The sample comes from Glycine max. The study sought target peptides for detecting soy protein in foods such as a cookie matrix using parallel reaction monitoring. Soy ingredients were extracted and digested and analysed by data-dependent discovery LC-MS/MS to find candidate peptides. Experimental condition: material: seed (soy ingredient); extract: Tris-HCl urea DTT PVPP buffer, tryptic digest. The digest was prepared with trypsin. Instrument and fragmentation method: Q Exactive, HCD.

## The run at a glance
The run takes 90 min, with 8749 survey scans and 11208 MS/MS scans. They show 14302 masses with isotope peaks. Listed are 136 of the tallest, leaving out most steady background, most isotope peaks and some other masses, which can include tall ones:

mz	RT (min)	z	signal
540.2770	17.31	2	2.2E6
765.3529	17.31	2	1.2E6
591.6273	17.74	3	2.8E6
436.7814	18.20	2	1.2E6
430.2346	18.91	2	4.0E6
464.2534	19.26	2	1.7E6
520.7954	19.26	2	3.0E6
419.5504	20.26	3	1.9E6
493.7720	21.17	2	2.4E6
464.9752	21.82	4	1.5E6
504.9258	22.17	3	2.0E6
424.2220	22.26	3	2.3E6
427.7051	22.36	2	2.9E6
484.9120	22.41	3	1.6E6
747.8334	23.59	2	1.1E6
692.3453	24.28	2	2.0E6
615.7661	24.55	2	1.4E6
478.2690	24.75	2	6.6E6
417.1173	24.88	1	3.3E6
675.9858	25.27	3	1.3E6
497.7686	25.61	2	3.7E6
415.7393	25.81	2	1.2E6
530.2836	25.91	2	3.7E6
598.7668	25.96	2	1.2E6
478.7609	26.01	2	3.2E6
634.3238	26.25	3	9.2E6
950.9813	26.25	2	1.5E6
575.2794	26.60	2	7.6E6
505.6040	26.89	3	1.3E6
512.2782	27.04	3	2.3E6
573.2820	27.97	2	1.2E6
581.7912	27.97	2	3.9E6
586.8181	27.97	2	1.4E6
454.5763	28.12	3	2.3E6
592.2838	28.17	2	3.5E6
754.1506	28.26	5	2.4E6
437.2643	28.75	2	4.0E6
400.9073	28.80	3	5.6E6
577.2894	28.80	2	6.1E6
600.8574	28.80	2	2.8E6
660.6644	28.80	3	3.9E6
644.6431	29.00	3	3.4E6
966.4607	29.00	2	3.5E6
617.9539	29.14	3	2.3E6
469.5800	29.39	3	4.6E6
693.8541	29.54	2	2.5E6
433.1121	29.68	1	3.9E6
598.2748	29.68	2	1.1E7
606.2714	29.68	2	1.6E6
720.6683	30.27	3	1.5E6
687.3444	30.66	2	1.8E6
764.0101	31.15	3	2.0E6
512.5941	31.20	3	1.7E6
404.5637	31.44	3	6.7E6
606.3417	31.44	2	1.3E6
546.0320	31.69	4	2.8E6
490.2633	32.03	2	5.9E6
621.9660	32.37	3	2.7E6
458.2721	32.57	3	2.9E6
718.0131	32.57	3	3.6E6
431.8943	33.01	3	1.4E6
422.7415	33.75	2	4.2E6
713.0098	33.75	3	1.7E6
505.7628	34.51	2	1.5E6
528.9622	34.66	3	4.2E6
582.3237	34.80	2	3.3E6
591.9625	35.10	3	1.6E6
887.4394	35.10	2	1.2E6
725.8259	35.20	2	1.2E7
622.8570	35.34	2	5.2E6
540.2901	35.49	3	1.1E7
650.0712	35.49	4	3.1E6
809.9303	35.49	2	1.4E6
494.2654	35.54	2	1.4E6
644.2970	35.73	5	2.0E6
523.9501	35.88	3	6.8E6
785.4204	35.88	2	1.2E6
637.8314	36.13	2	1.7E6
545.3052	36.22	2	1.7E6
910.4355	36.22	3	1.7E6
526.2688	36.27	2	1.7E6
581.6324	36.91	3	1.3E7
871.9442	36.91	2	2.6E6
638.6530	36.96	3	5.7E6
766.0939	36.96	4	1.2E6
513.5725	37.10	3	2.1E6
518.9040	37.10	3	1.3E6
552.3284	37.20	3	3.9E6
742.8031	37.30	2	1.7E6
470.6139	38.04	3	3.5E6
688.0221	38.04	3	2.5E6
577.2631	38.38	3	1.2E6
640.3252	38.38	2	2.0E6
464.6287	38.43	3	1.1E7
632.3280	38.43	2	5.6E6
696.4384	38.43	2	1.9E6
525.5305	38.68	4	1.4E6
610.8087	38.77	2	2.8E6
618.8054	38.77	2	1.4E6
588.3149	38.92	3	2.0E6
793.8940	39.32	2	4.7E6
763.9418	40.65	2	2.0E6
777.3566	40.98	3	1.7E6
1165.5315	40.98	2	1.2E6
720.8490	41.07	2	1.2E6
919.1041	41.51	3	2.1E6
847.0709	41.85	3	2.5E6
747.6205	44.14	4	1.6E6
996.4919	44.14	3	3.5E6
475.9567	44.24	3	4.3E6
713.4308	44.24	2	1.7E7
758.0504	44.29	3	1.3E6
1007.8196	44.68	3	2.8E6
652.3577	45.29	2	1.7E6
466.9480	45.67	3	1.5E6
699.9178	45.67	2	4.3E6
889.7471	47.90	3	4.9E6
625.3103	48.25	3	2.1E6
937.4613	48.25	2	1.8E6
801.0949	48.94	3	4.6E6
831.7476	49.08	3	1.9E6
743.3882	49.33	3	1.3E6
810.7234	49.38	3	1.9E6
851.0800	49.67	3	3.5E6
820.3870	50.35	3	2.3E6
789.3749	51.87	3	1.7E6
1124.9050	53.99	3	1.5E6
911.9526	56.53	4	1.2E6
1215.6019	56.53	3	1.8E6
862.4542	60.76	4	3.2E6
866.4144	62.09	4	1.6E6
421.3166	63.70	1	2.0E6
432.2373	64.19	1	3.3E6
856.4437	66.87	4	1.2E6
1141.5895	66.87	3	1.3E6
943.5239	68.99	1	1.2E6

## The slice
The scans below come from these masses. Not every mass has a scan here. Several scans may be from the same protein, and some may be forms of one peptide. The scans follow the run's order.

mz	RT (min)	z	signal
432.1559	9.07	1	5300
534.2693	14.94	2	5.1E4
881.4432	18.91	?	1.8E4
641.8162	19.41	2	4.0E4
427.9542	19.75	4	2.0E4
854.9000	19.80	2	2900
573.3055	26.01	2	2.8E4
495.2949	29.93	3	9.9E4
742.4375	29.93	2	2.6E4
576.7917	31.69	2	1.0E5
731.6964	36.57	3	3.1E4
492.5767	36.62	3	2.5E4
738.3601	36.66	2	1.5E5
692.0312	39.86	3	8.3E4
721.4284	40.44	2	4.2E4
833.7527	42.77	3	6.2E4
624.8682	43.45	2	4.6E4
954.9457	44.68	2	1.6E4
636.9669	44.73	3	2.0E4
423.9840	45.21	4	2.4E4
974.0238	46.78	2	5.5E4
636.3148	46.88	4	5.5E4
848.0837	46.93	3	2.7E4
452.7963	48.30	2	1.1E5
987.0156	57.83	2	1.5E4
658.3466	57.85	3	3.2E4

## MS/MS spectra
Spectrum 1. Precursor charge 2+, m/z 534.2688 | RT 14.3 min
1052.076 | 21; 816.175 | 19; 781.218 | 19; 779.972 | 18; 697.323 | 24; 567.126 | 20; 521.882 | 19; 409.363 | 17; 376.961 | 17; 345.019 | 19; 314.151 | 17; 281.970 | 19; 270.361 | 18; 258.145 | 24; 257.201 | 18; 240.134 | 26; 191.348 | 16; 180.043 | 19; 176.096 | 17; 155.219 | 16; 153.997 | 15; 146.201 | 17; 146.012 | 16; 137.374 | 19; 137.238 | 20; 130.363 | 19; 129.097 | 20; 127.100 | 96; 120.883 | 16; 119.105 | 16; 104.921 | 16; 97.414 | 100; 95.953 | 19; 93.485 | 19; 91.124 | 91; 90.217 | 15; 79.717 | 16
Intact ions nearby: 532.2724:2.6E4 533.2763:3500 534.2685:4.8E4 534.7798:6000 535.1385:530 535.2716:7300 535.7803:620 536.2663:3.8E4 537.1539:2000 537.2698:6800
Matched peaks: nothing assigned
Shortlist: unassigned

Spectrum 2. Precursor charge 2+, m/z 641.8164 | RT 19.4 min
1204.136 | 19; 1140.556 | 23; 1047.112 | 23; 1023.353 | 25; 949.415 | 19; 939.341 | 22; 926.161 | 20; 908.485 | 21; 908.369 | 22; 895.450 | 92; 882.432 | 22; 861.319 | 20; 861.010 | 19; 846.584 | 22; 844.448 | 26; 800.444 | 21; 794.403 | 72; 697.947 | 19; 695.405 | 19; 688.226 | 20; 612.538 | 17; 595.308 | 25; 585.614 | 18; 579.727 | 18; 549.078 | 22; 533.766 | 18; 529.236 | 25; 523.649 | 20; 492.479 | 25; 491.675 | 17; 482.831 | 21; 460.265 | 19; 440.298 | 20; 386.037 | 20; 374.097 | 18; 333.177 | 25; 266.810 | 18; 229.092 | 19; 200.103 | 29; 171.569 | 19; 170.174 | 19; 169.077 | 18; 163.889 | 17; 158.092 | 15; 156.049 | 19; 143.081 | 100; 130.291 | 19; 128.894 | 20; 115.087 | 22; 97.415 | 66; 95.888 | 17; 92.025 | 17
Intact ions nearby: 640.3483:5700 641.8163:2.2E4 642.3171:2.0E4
Matched peaks: b2 (143.081); y8 (895.450); y7 (794.403); b3 (200.103); y3 (333.177); y5 (595.308); y11 (1140.556); a2 (115.087)
Shortlist:
- AAGSTTAQYVGEK	99%
Protein: Seed biotin-containing protein SBP65 (GLYMA_06G283900, A0A0R0JWF4)

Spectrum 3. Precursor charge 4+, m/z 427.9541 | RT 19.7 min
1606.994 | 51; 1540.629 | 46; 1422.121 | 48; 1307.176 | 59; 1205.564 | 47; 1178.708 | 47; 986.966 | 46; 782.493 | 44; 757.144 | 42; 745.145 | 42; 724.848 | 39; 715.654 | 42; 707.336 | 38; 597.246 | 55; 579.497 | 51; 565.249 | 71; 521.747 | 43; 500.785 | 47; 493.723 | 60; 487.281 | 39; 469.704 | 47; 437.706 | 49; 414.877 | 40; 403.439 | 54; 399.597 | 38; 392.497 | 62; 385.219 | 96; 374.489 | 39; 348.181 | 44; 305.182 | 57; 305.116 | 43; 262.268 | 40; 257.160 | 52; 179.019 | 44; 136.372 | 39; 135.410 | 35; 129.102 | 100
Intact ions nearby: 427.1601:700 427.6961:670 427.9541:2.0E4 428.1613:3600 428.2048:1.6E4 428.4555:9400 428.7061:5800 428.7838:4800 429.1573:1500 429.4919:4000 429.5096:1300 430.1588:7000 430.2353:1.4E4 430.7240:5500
Matched peaks: y1-H2O (129.102); b3 (385.219); y3 (305.182); y11-H2O²⁺ (597.246); b2 (257.160); y8-CH4SO²⁺ (437.706); y8²⁺ (469.704)
Shortlist:
- KQQLGSEGYHEM[Oxidation]GTK	90%
Protein: Protein SLE1 (SLE1, I1N2Z5)

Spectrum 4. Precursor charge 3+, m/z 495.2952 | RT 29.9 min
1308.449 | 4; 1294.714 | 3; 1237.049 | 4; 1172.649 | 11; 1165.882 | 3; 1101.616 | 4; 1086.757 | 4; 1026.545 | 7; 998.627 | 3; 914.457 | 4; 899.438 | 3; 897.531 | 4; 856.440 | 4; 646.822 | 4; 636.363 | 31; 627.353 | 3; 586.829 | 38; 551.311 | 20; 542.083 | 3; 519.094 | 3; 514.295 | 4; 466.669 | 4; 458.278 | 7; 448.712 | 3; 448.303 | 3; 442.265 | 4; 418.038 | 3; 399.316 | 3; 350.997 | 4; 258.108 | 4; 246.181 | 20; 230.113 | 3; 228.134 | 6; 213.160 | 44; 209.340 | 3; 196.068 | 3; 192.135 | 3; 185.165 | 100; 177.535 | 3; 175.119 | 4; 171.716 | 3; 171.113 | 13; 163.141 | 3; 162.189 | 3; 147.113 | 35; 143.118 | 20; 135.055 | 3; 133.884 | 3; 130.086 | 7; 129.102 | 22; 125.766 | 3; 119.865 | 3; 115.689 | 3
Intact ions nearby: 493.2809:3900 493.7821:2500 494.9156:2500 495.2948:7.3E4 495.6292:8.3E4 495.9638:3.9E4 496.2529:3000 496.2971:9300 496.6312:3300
Matched peaks: a2 (185.165); b2 (213.160); y11²⁺ (586.829); y1 (147.113); y12²⁺ (636.363); y1-H2O (129.102); y2 (246.181); y10²⁺ (551.311); int VA-CO (143.118); int VA (171.113); y11 (1172.649); y1-NH3 (130.086); y8²⁺ (458.278); int VAG (228.134); y10 (1101.616); int AGE (258.108); y12-H2O²⁺ (627.353)
Shortlist:
- VIVAGEGEKEIIVK	90%
Protein: Seed biotin-containing protein SBP65 (GLYMA_06G283900, A0A0R0JWF4)

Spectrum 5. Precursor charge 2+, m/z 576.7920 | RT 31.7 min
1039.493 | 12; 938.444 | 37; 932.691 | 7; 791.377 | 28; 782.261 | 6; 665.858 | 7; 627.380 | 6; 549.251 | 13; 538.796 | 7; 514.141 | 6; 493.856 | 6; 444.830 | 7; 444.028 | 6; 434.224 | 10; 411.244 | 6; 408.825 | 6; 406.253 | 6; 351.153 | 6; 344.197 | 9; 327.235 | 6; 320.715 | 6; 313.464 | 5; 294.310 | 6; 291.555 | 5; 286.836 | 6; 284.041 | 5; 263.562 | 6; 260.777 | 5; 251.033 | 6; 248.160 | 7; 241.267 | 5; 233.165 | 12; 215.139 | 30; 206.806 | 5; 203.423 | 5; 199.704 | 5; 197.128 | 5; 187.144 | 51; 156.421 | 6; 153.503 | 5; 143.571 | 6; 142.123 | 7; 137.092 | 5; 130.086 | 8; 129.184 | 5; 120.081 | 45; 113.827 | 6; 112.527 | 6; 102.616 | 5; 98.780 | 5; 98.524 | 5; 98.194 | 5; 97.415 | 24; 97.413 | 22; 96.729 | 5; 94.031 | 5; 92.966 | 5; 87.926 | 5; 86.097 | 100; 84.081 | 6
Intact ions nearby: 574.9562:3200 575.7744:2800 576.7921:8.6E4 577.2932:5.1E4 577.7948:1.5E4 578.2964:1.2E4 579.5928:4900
Matched peaks: Imm-L/I (86.097); a2 (187.144); Imm-F (120.081); y8 (938.444); b2 (215.139); y7 (791.377); y5 (549.251); y9 (1039.493); y4 (434.224); b3-H2O (344.197); y1-NH3 (130.086); y2 (248.160); Imm-K-NH3 (84.081); b2-H2O (197.128)
Shortlist:
- ITFLEDGETK	99%
Protein: Bet v I/Major latex protein domain-containing protein (LOC100527731, C6T588)

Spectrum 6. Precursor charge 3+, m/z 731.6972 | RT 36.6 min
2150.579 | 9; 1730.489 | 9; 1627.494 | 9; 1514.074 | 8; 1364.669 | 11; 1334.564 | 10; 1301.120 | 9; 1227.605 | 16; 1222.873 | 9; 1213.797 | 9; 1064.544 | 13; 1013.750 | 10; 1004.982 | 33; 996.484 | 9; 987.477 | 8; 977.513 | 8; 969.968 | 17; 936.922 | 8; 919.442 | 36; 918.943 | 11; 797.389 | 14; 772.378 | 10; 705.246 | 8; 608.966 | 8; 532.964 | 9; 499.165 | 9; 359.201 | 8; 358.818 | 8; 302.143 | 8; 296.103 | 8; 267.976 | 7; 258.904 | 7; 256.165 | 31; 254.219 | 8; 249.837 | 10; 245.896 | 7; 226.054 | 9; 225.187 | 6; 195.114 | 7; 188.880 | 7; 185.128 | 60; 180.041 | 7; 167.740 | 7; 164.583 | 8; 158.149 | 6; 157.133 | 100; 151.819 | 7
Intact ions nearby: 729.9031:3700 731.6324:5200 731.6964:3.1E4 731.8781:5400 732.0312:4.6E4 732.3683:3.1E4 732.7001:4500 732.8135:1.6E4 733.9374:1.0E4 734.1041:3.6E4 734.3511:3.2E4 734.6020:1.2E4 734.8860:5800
Matched peaks: a2 (157.133); b2 (185.128); y19²⁺ (1004.982); b3 (256.165); y11 (1227.605); y15²⁺ (797.389); y10 (1064.544); y12 (1364.669); y17²⁺ (918.943); y9 (977.513)
Shortlist:
- ALATGWSAAHYSTEITVEGTK	90%
Protein: Seed biotin-containing protein SBP65 (GLYMA_06G283900, A0A0R0JWF4)

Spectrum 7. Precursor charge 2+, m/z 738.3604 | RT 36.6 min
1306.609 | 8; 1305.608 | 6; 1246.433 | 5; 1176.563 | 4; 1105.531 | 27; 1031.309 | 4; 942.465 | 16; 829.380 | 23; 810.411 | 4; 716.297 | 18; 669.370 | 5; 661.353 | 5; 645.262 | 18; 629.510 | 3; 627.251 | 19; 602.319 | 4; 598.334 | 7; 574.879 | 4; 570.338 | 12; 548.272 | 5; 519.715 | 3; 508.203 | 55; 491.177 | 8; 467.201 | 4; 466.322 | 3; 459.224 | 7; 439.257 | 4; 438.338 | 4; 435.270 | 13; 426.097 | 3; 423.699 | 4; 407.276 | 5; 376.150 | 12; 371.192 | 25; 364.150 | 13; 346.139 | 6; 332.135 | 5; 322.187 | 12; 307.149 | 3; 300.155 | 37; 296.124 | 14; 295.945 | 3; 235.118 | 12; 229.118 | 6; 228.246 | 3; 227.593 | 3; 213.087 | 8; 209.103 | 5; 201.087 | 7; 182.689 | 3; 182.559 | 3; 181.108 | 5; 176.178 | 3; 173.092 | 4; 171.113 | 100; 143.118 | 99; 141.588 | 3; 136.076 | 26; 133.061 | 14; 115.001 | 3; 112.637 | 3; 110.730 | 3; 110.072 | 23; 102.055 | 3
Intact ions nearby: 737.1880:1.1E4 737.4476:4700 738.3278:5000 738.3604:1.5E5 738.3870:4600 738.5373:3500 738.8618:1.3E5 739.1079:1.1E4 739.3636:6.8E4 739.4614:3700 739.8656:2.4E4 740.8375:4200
Matched peaks: b2 (171.113); a2 (143.118); y4 (508.203); b3 (300.155); y9 (1105.531); Imm-Y (136.076); b4 (371.192); y7 (829.380); Imm-H (110.072); y5-H2O (627.251); y5 (645.262); y6 (716.297); y8 (942.465); y1 (133.061); y2 (296.124); int LLAH (435.270); int EAY (364.150); int HP (235.118); int LAH (322.187); int PDY (376.150); int PD (213.087); y11+i (1306.609); y4-NH3 (491.177); int EA (201.087); int EAY-H2O (346.139); int VE (229.118); y11 (1305.608); int AH (209.103); int AH-CO (181.108); y10 (1176.563); int EA-CO (173.092); Imm-E (102.055)
Shortlist:
- AVEAYLLAHPDYN	99%
Protein: Bet v I/Major latex protein domain-containing protein (LOC100527731, C6T588)

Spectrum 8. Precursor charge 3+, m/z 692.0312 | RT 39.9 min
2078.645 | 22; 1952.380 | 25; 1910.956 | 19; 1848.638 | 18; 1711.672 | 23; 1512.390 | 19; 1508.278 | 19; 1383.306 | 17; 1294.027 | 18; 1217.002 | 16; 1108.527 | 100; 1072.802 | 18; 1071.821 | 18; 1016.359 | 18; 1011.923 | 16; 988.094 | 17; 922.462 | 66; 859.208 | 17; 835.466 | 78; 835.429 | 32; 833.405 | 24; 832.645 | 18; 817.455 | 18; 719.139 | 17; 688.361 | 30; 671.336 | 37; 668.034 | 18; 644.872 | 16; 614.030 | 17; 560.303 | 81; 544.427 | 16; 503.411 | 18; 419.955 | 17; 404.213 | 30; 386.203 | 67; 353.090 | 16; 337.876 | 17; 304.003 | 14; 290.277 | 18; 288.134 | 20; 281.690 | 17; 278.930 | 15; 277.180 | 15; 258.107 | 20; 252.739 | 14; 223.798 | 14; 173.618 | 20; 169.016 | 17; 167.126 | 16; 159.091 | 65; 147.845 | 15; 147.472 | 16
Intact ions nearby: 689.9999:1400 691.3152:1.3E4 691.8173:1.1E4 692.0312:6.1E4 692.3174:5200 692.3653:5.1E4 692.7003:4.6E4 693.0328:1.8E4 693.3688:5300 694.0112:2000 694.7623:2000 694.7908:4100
Matched peaks: y10 (1108.527); y5 (560.303); b8-H2O (835.466); b3 (386.203); y8 (922.462); y6-NH3 (671.336); y7 (835.429); y3 (404.213); y6 (688.361); b2 (258.107); b18-NH3 (1910.956)
Shortlist:
- EQKPLGSIIGESFQGVQEK	90%
Protein: Seed biotin-containing protein SBP65 (GLYMA_06G283900, A0A0R0JWF4)

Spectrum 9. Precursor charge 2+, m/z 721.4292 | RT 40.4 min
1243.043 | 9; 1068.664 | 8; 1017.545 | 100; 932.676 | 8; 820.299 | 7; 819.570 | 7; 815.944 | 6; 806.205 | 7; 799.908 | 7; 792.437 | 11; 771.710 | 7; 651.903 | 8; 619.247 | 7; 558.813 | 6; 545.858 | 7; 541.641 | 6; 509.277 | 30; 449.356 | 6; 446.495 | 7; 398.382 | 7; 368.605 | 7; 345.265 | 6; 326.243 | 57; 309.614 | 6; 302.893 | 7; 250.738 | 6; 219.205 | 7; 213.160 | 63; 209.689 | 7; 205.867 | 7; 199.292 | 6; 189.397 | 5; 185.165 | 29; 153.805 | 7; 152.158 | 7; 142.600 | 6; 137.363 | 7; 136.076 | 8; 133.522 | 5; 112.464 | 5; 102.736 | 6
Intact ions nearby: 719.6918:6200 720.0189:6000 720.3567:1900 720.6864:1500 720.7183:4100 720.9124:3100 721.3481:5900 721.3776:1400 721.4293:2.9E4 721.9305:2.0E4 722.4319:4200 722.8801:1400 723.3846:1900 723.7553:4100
Matched peaks: nothing assigned
Shortlist: none found

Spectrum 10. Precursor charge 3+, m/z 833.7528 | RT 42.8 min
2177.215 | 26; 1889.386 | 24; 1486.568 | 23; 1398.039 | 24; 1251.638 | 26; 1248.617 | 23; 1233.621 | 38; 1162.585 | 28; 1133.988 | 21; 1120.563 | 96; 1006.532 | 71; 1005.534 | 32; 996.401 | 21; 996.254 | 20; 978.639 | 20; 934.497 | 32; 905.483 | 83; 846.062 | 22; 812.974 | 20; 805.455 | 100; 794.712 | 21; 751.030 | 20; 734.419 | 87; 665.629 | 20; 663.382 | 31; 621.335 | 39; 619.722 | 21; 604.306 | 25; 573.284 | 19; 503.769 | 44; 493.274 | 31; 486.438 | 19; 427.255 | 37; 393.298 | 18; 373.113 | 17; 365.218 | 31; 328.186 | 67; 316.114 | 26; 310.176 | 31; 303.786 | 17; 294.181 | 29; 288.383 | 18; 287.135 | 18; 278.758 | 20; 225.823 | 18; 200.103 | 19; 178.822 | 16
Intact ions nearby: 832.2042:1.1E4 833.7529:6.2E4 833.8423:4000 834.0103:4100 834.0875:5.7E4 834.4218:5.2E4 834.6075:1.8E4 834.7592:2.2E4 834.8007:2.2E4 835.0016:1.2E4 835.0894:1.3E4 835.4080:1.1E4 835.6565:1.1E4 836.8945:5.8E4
Matched peaks: y7 (805.455); y10 (1120.563); y6 (734.419); b8 (905.483); b9 (1006.532); b3 (328.186); b9²⁺ (503.769); y5 (621.335); b12-H2O (1233.621); b4 (427.255); y9 (1005.534); y8 (934.497); y4 (493.274); b3-H2O (310.176); y3 (365.218); b6 (663.382); y2 (294.181); b11-H2O (1162.585); b12 (1251.638); int DAE (316.114); y5-NH3 (604.306); y11 (1248.617); int AQ (200.103); int SAQ (287.135)
Shortlist:
- [Acetyl]-ATLVVHNQTSSAQDAEALQQAFK	99%
Protein: Annexin (GLYMA_11G153800, A0A0R4J4L3)

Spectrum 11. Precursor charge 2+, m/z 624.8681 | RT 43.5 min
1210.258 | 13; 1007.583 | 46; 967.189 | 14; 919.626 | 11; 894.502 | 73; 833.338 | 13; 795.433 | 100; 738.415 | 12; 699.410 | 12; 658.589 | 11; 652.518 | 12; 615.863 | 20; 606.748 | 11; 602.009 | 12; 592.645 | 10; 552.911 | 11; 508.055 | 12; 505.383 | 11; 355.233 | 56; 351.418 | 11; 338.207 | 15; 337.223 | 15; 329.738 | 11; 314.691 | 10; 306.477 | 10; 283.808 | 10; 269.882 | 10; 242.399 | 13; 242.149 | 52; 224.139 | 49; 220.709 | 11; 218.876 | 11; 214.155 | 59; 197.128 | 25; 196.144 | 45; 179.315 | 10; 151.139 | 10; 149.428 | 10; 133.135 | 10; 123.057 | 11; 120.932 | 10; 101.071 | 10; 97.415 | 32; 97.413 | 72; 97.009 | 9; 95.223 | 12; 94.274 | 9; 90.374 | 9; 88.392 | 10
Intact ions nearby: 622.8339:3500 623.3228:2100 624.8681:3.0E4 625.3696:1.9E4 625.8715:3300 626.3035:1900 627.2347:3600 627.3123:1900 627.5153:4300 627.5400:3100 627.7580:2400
Matched peaks: y7 (795.433); y8 (894.502); a2 (214.155); b3 (355.233); b2 (242.149); b2-H2O (224.139); y9 (1007.583); parent-H2O²⁺ (615.863); b3-NH3 (338.207); b3-H2O (337.223); y6 (738.415); a1 (101.071)
Shortlist:
- QLLVGLVTSYR	90%
Protein: Annexin (GLYMA_11G153800, A0A0R4J4L3)

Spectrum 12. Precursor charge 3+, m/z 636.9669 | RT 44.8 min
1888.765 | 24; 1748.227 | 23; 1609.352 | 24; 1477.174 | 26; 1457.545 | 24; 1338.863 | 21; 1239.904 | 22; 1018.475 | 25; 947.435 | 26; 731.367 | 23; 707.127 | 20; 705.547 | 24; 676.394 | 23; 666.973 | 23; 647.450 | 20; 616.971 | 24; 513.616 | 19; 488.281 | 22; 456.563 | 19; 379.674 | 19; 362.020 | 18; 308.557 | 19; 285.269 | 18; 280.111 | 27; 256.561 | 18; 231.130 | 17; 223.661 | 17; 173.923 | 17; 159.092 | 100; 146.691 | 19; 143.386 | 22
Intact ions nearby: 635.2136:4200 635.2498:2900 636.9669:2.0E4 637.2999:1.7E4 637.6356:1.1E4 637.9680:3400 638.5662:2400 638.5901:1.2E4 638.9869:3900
Matched peaks: Imm-W (159.092); a2 (280.111); y8 (947.435); y9 (1018.475); y6 (731.367); y4 (488.281)
Shortlist:
- C[Carbamidomethyl]FVGGLAWATDDQALER	90%
Protein: RRM domain-containing protein (LOC100796543, K7LP96)

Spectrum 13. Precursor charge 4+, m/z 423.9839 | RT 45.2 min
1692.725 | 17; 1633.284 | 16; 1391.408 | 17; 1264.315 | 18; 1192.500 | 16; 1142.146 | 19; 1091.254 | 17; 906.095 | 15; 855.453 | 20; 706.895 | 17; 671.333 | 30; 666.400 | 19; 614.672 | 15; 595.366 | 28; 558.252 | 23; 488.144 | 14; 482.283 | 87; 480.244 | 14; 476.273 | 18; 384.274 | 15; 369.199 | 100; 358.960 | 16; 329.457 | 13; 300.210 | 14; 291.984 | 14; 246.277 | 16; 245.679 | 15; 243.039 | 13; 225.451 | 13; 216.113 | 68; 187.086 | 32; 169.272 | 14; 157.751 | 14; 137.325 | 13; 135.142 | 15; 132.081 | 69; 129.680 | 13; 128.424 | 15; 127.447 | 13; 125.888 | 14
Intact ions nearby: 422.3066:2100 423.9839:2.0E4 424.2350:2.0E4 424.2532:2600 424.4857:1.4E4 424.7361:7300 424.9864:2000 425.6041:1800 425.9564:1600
Matched peaks: y3 (369.199); y4 (482.283); a2 (216.113); y5 (595.366); y6 (666.400)
Shortlist:
- GWGADDKAIIAILGHR	90%
Protein: Annexin (GLYMA_11G153800, A0A0R4J4L3)

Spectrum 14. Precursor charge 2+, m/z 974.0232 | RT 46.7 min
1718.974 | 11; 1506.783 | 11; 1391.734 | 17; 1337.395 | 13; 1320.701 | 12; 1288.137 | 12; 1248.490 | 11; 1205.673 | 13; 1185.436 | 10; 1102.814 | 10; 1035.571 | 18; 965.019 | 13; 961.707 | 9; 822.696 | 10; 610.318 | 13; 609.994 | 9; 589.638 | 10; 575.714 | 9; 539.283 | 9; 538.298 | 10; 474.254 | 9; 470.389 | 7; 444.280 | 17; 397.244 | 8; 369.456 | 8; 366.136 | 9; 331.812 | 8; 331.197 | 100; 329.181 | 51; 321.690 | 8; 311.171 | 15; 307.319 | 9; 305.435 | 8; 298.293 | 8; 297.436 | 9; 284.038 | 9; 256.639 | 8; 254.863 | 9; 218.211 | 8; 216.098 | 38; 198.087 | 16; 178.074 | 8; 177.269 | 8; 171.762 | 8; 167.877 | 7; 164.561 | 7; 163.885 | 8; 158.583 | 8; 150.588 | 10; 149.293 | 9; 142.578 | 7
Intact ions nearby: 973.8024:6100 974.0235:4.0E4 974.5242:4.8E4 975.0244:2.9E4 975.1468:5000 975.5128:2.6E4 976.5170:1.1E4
Matched peaks: nothing assigned
Shortlist: unknown

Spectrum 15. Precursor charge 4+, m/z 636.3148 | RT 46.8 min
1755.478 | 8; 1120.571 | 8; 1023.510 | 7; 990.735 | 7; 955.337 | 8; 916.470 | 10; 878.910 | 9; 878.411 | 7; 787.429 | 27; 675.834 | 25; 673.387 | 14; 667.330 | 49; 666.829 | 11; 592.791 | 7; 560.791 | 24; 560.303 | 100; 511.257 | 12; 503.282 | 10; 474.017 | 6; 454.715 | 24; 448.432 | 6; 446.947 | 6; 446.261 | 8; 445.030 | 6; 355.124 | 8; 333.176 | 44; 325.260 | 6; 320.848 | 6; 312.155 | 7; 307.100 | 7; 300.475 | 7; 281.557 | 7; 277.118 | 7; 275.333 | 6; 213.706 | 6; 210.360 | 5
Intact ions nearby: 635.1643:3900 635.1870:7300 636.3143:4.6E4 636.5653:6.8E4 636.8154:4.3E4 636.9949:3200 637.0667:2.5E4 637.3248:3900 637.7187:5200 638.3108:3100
Matched peaks: y6 (560.303); y3 (333.176); y8 (787.429); b12²⁺ (675.834); b8²⁺ (454.715); b10²⁺ (560.791); y7 (673.387); b9²⁺ (511.257); b12-H2O²⁺ (666.829); y5 (503.282); y9 (916.470); b15²⁺+i (878.910); b10 (1120.571); y4 (446.261); int FE (277.118); b15²⁺ (878.411)
Shortlist:
- TNKPHESNIVETFEENLGGIGEK	99%
Protein: Seed biotin-containing protein SBP65 (GLYMA_06G283900, A0A0R0JWF4)

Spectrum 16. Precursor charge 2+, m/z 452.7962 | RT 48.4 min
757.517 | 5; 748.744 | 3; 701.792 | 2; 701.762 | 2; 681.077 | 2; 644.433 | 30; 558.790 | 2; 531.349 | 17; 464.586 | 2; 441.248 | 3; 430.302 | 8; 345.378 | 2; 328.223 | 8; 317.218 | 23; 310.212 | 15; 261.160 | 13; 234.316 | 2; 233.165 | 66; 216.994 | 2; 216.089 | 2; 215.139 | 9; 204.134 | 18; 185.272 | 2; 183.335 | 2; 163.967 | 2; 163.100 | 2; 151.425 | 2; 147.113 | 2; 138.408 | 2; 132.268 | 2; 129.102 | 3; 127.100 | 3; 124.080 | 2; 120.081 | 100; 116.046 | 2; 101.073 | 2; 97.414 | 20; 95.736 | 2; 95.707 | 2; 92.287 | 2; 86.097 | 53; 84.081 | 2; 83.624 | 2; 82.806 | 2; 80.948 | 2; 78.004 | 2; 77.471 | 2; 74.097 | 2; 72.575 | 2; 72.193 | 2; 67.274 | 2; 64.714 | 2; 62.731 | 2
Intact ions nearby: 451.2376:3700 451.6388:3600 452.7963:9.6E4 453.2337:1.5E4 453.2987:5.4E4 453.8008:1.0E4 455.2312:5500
Matched peaks: Imm-F (120.081); a2 (233.165); Imm-L/I (86.097); y6 (644.433); y3 (317.218); y2 (204.134); y5 (531.349); int LLT-H2O (310.212); b2 (261.160); int LT (215.139); int LLT (328.223); y4 (430.302); y7 (757.517); y1-H2O (129.102); Imm-K-NH3 (84.081); y1 (147.113)
Shortlist:
- FLLTLLGK	99%
Protein: Annexin (GLYMA_11G153800, A0A0R4J4L3)

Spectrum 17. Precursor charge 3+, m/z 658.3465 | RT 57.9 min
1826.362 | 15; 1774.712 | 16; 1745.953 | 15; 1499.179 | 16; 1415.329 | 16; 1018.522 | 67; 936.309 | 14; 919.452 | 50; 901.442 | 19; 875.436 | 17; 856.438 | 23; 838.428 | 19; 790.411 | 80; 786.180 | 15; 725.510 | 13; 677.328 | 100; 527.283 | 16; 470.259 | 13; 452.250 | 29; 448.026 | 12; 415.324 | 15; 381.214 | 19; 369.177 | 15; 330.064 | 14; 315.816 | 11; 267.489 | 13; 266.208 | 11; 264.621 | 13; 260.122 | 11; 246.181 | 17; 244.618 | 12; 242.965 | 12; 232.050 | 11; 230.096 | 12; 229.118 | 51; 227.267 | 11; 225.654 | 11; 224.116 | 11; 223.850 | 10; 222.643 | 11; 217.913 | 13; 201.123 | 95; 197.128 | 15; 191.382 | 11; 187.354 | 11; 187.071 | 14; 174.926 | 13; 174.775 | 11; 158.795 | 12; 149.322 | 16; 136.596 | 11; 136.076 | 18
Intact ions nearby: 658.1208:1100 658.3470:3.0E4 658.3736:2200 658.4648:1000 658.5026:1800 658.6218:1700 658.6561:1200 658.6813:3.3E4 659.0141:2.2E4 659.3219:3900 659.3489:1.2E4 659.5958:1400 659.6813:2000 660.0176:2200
Matched peaks: y6 (677.328); a2 (201.123); y7 (790.411); y9 (1018.522); b2 (229.118); y8 (919.452); b5-H2O (452.250); b9 (856.438); y8-H2O (901.442); b4-H2O (381.214); b9-H2O (838.428); y2 (246.181); int GE (187.071); b5 (470.259)
Shortlist:
- EVLGAVGETVVEIGENMVK	90%
Protein: Seed biotin-containing protein SBP65 (GLYMA_06G283900, A0A0R0JWF4)

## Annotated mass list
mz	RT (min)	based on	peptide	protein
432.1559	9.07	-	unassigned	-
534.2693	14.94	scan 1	unassigned	-
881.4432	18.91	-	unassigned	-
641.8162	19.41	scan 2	AAGSTTAQYVGEK	Seed biotin-containing protein SBP65 (A0A0R0JWF4)
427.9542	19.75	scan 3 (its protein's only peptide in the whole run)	KQQLGSEGYHEM[Oxidation]GTK	SLE1 (rests on one peptide)
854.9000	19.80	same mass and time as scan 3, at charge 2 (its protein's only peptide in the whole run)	KQQLGSEGYHEM[Oxidation]GTK	SLE1 (rests on one peptide)
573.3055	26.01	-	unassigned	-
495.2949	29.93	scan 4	VIVAGEGEKEIIVK	Seed biotin-containing protein SBP65 (A0A0R0JWF4)
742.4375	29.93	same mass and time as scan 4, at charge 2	VIVAGEGEKEIIVK	Seed biotin-containing protein SBP65 (A0A0R0JWF4)
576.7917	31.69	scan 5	ITFLEDGETK	Bet v I/Major latex protein domain-containing protein (C6T588)
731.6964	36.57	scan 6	ALATGWSAAHYSTEITVEGTK	Seed biotin-containing protein SBP65 (A0A0R0JWF4)
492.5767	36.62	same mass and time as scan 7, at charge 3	AVEAYLLAHPDYN	Bet v I/Major latex protein domain-containing protein (C6T588)
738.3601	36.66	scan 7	AVEAYLLAHPDYN	Bet v I/Major latex protein domain-containing protein (C6T588)
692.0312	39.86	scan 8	EQKPLGSIIGESFQGVQEK	Seed biotin-containing protein SBP65 (A0A0R0JWF4)
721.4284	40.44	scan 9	unassigned	-
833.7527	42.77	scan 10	[Acetyl]-ATLVVHNQTSSAQDAEALQQAFK	Annexin (A0A0R4J4L3)
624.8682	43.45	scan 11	QLLVGLVTSYR	Annexin (A0A0R4J4L3)
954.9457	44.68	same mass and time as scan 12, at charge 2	C[Carbamidomethyl]FVGGLAWATDDQALER	RRM domain-containing protein (K7LP96)
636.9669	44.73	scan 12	C[Carbamidomethyl]FVGGLAWATDDQALER	RRM domain-containing protein (K7LP96)
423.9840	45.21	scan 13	GWGADDKAIIAILGHR	Annexin (A0A0R4J4L3)
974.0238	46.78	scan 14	unassigned	-
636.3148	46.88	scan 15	TNKPHESNIVETFEENLGGIGEK	Seed biotin-containing protein SBP65 (A0A0R0JWF4)
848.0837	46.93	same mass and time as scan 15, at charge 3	TNKPHESNIVETFEENLGGIGEK	Seed biotin-containing protein SBP65 (A0A0R0JWF4)
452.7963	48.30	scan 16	FLLTLLGK	Annexin (A0A0R4J4L3)
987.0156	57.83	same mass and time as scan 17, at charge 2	EVLGAVGETVVEIGENMVK	Seed biotin-containing protein SBP65 (A0A0R0JWF4)
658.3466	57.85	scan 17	EVLGAVGETVVEIGENMVK	Seed biotin-containing protein SBP65 (A0A0R0JWF4)

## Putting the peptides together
- Scans 2, 4, 6, 8, 15 and 17: 6 peptides of Seed biotin-containing protein SBP65 (GLYMA_06G283900, A0A0R0JWF4). These scans cover residues 460-472, 498-518, 620-642, 644-662, 695-713 and 747-760 of its 772 residues.
- Scans 5 and 7: 2 peptides of Bet v I/Major latex protein domain-containing protein (LOC100527731, C6T588). These scans cover residues 56-65 and 146-158 of its 158 residues.
- Scans 10, 11, 13 and 16: 4 peptides of Annexin (GLYMA_11G153800, A0A0R4J4L3). These scans cover residues 2-40, 146-156 and 305-312 of its 312 residues.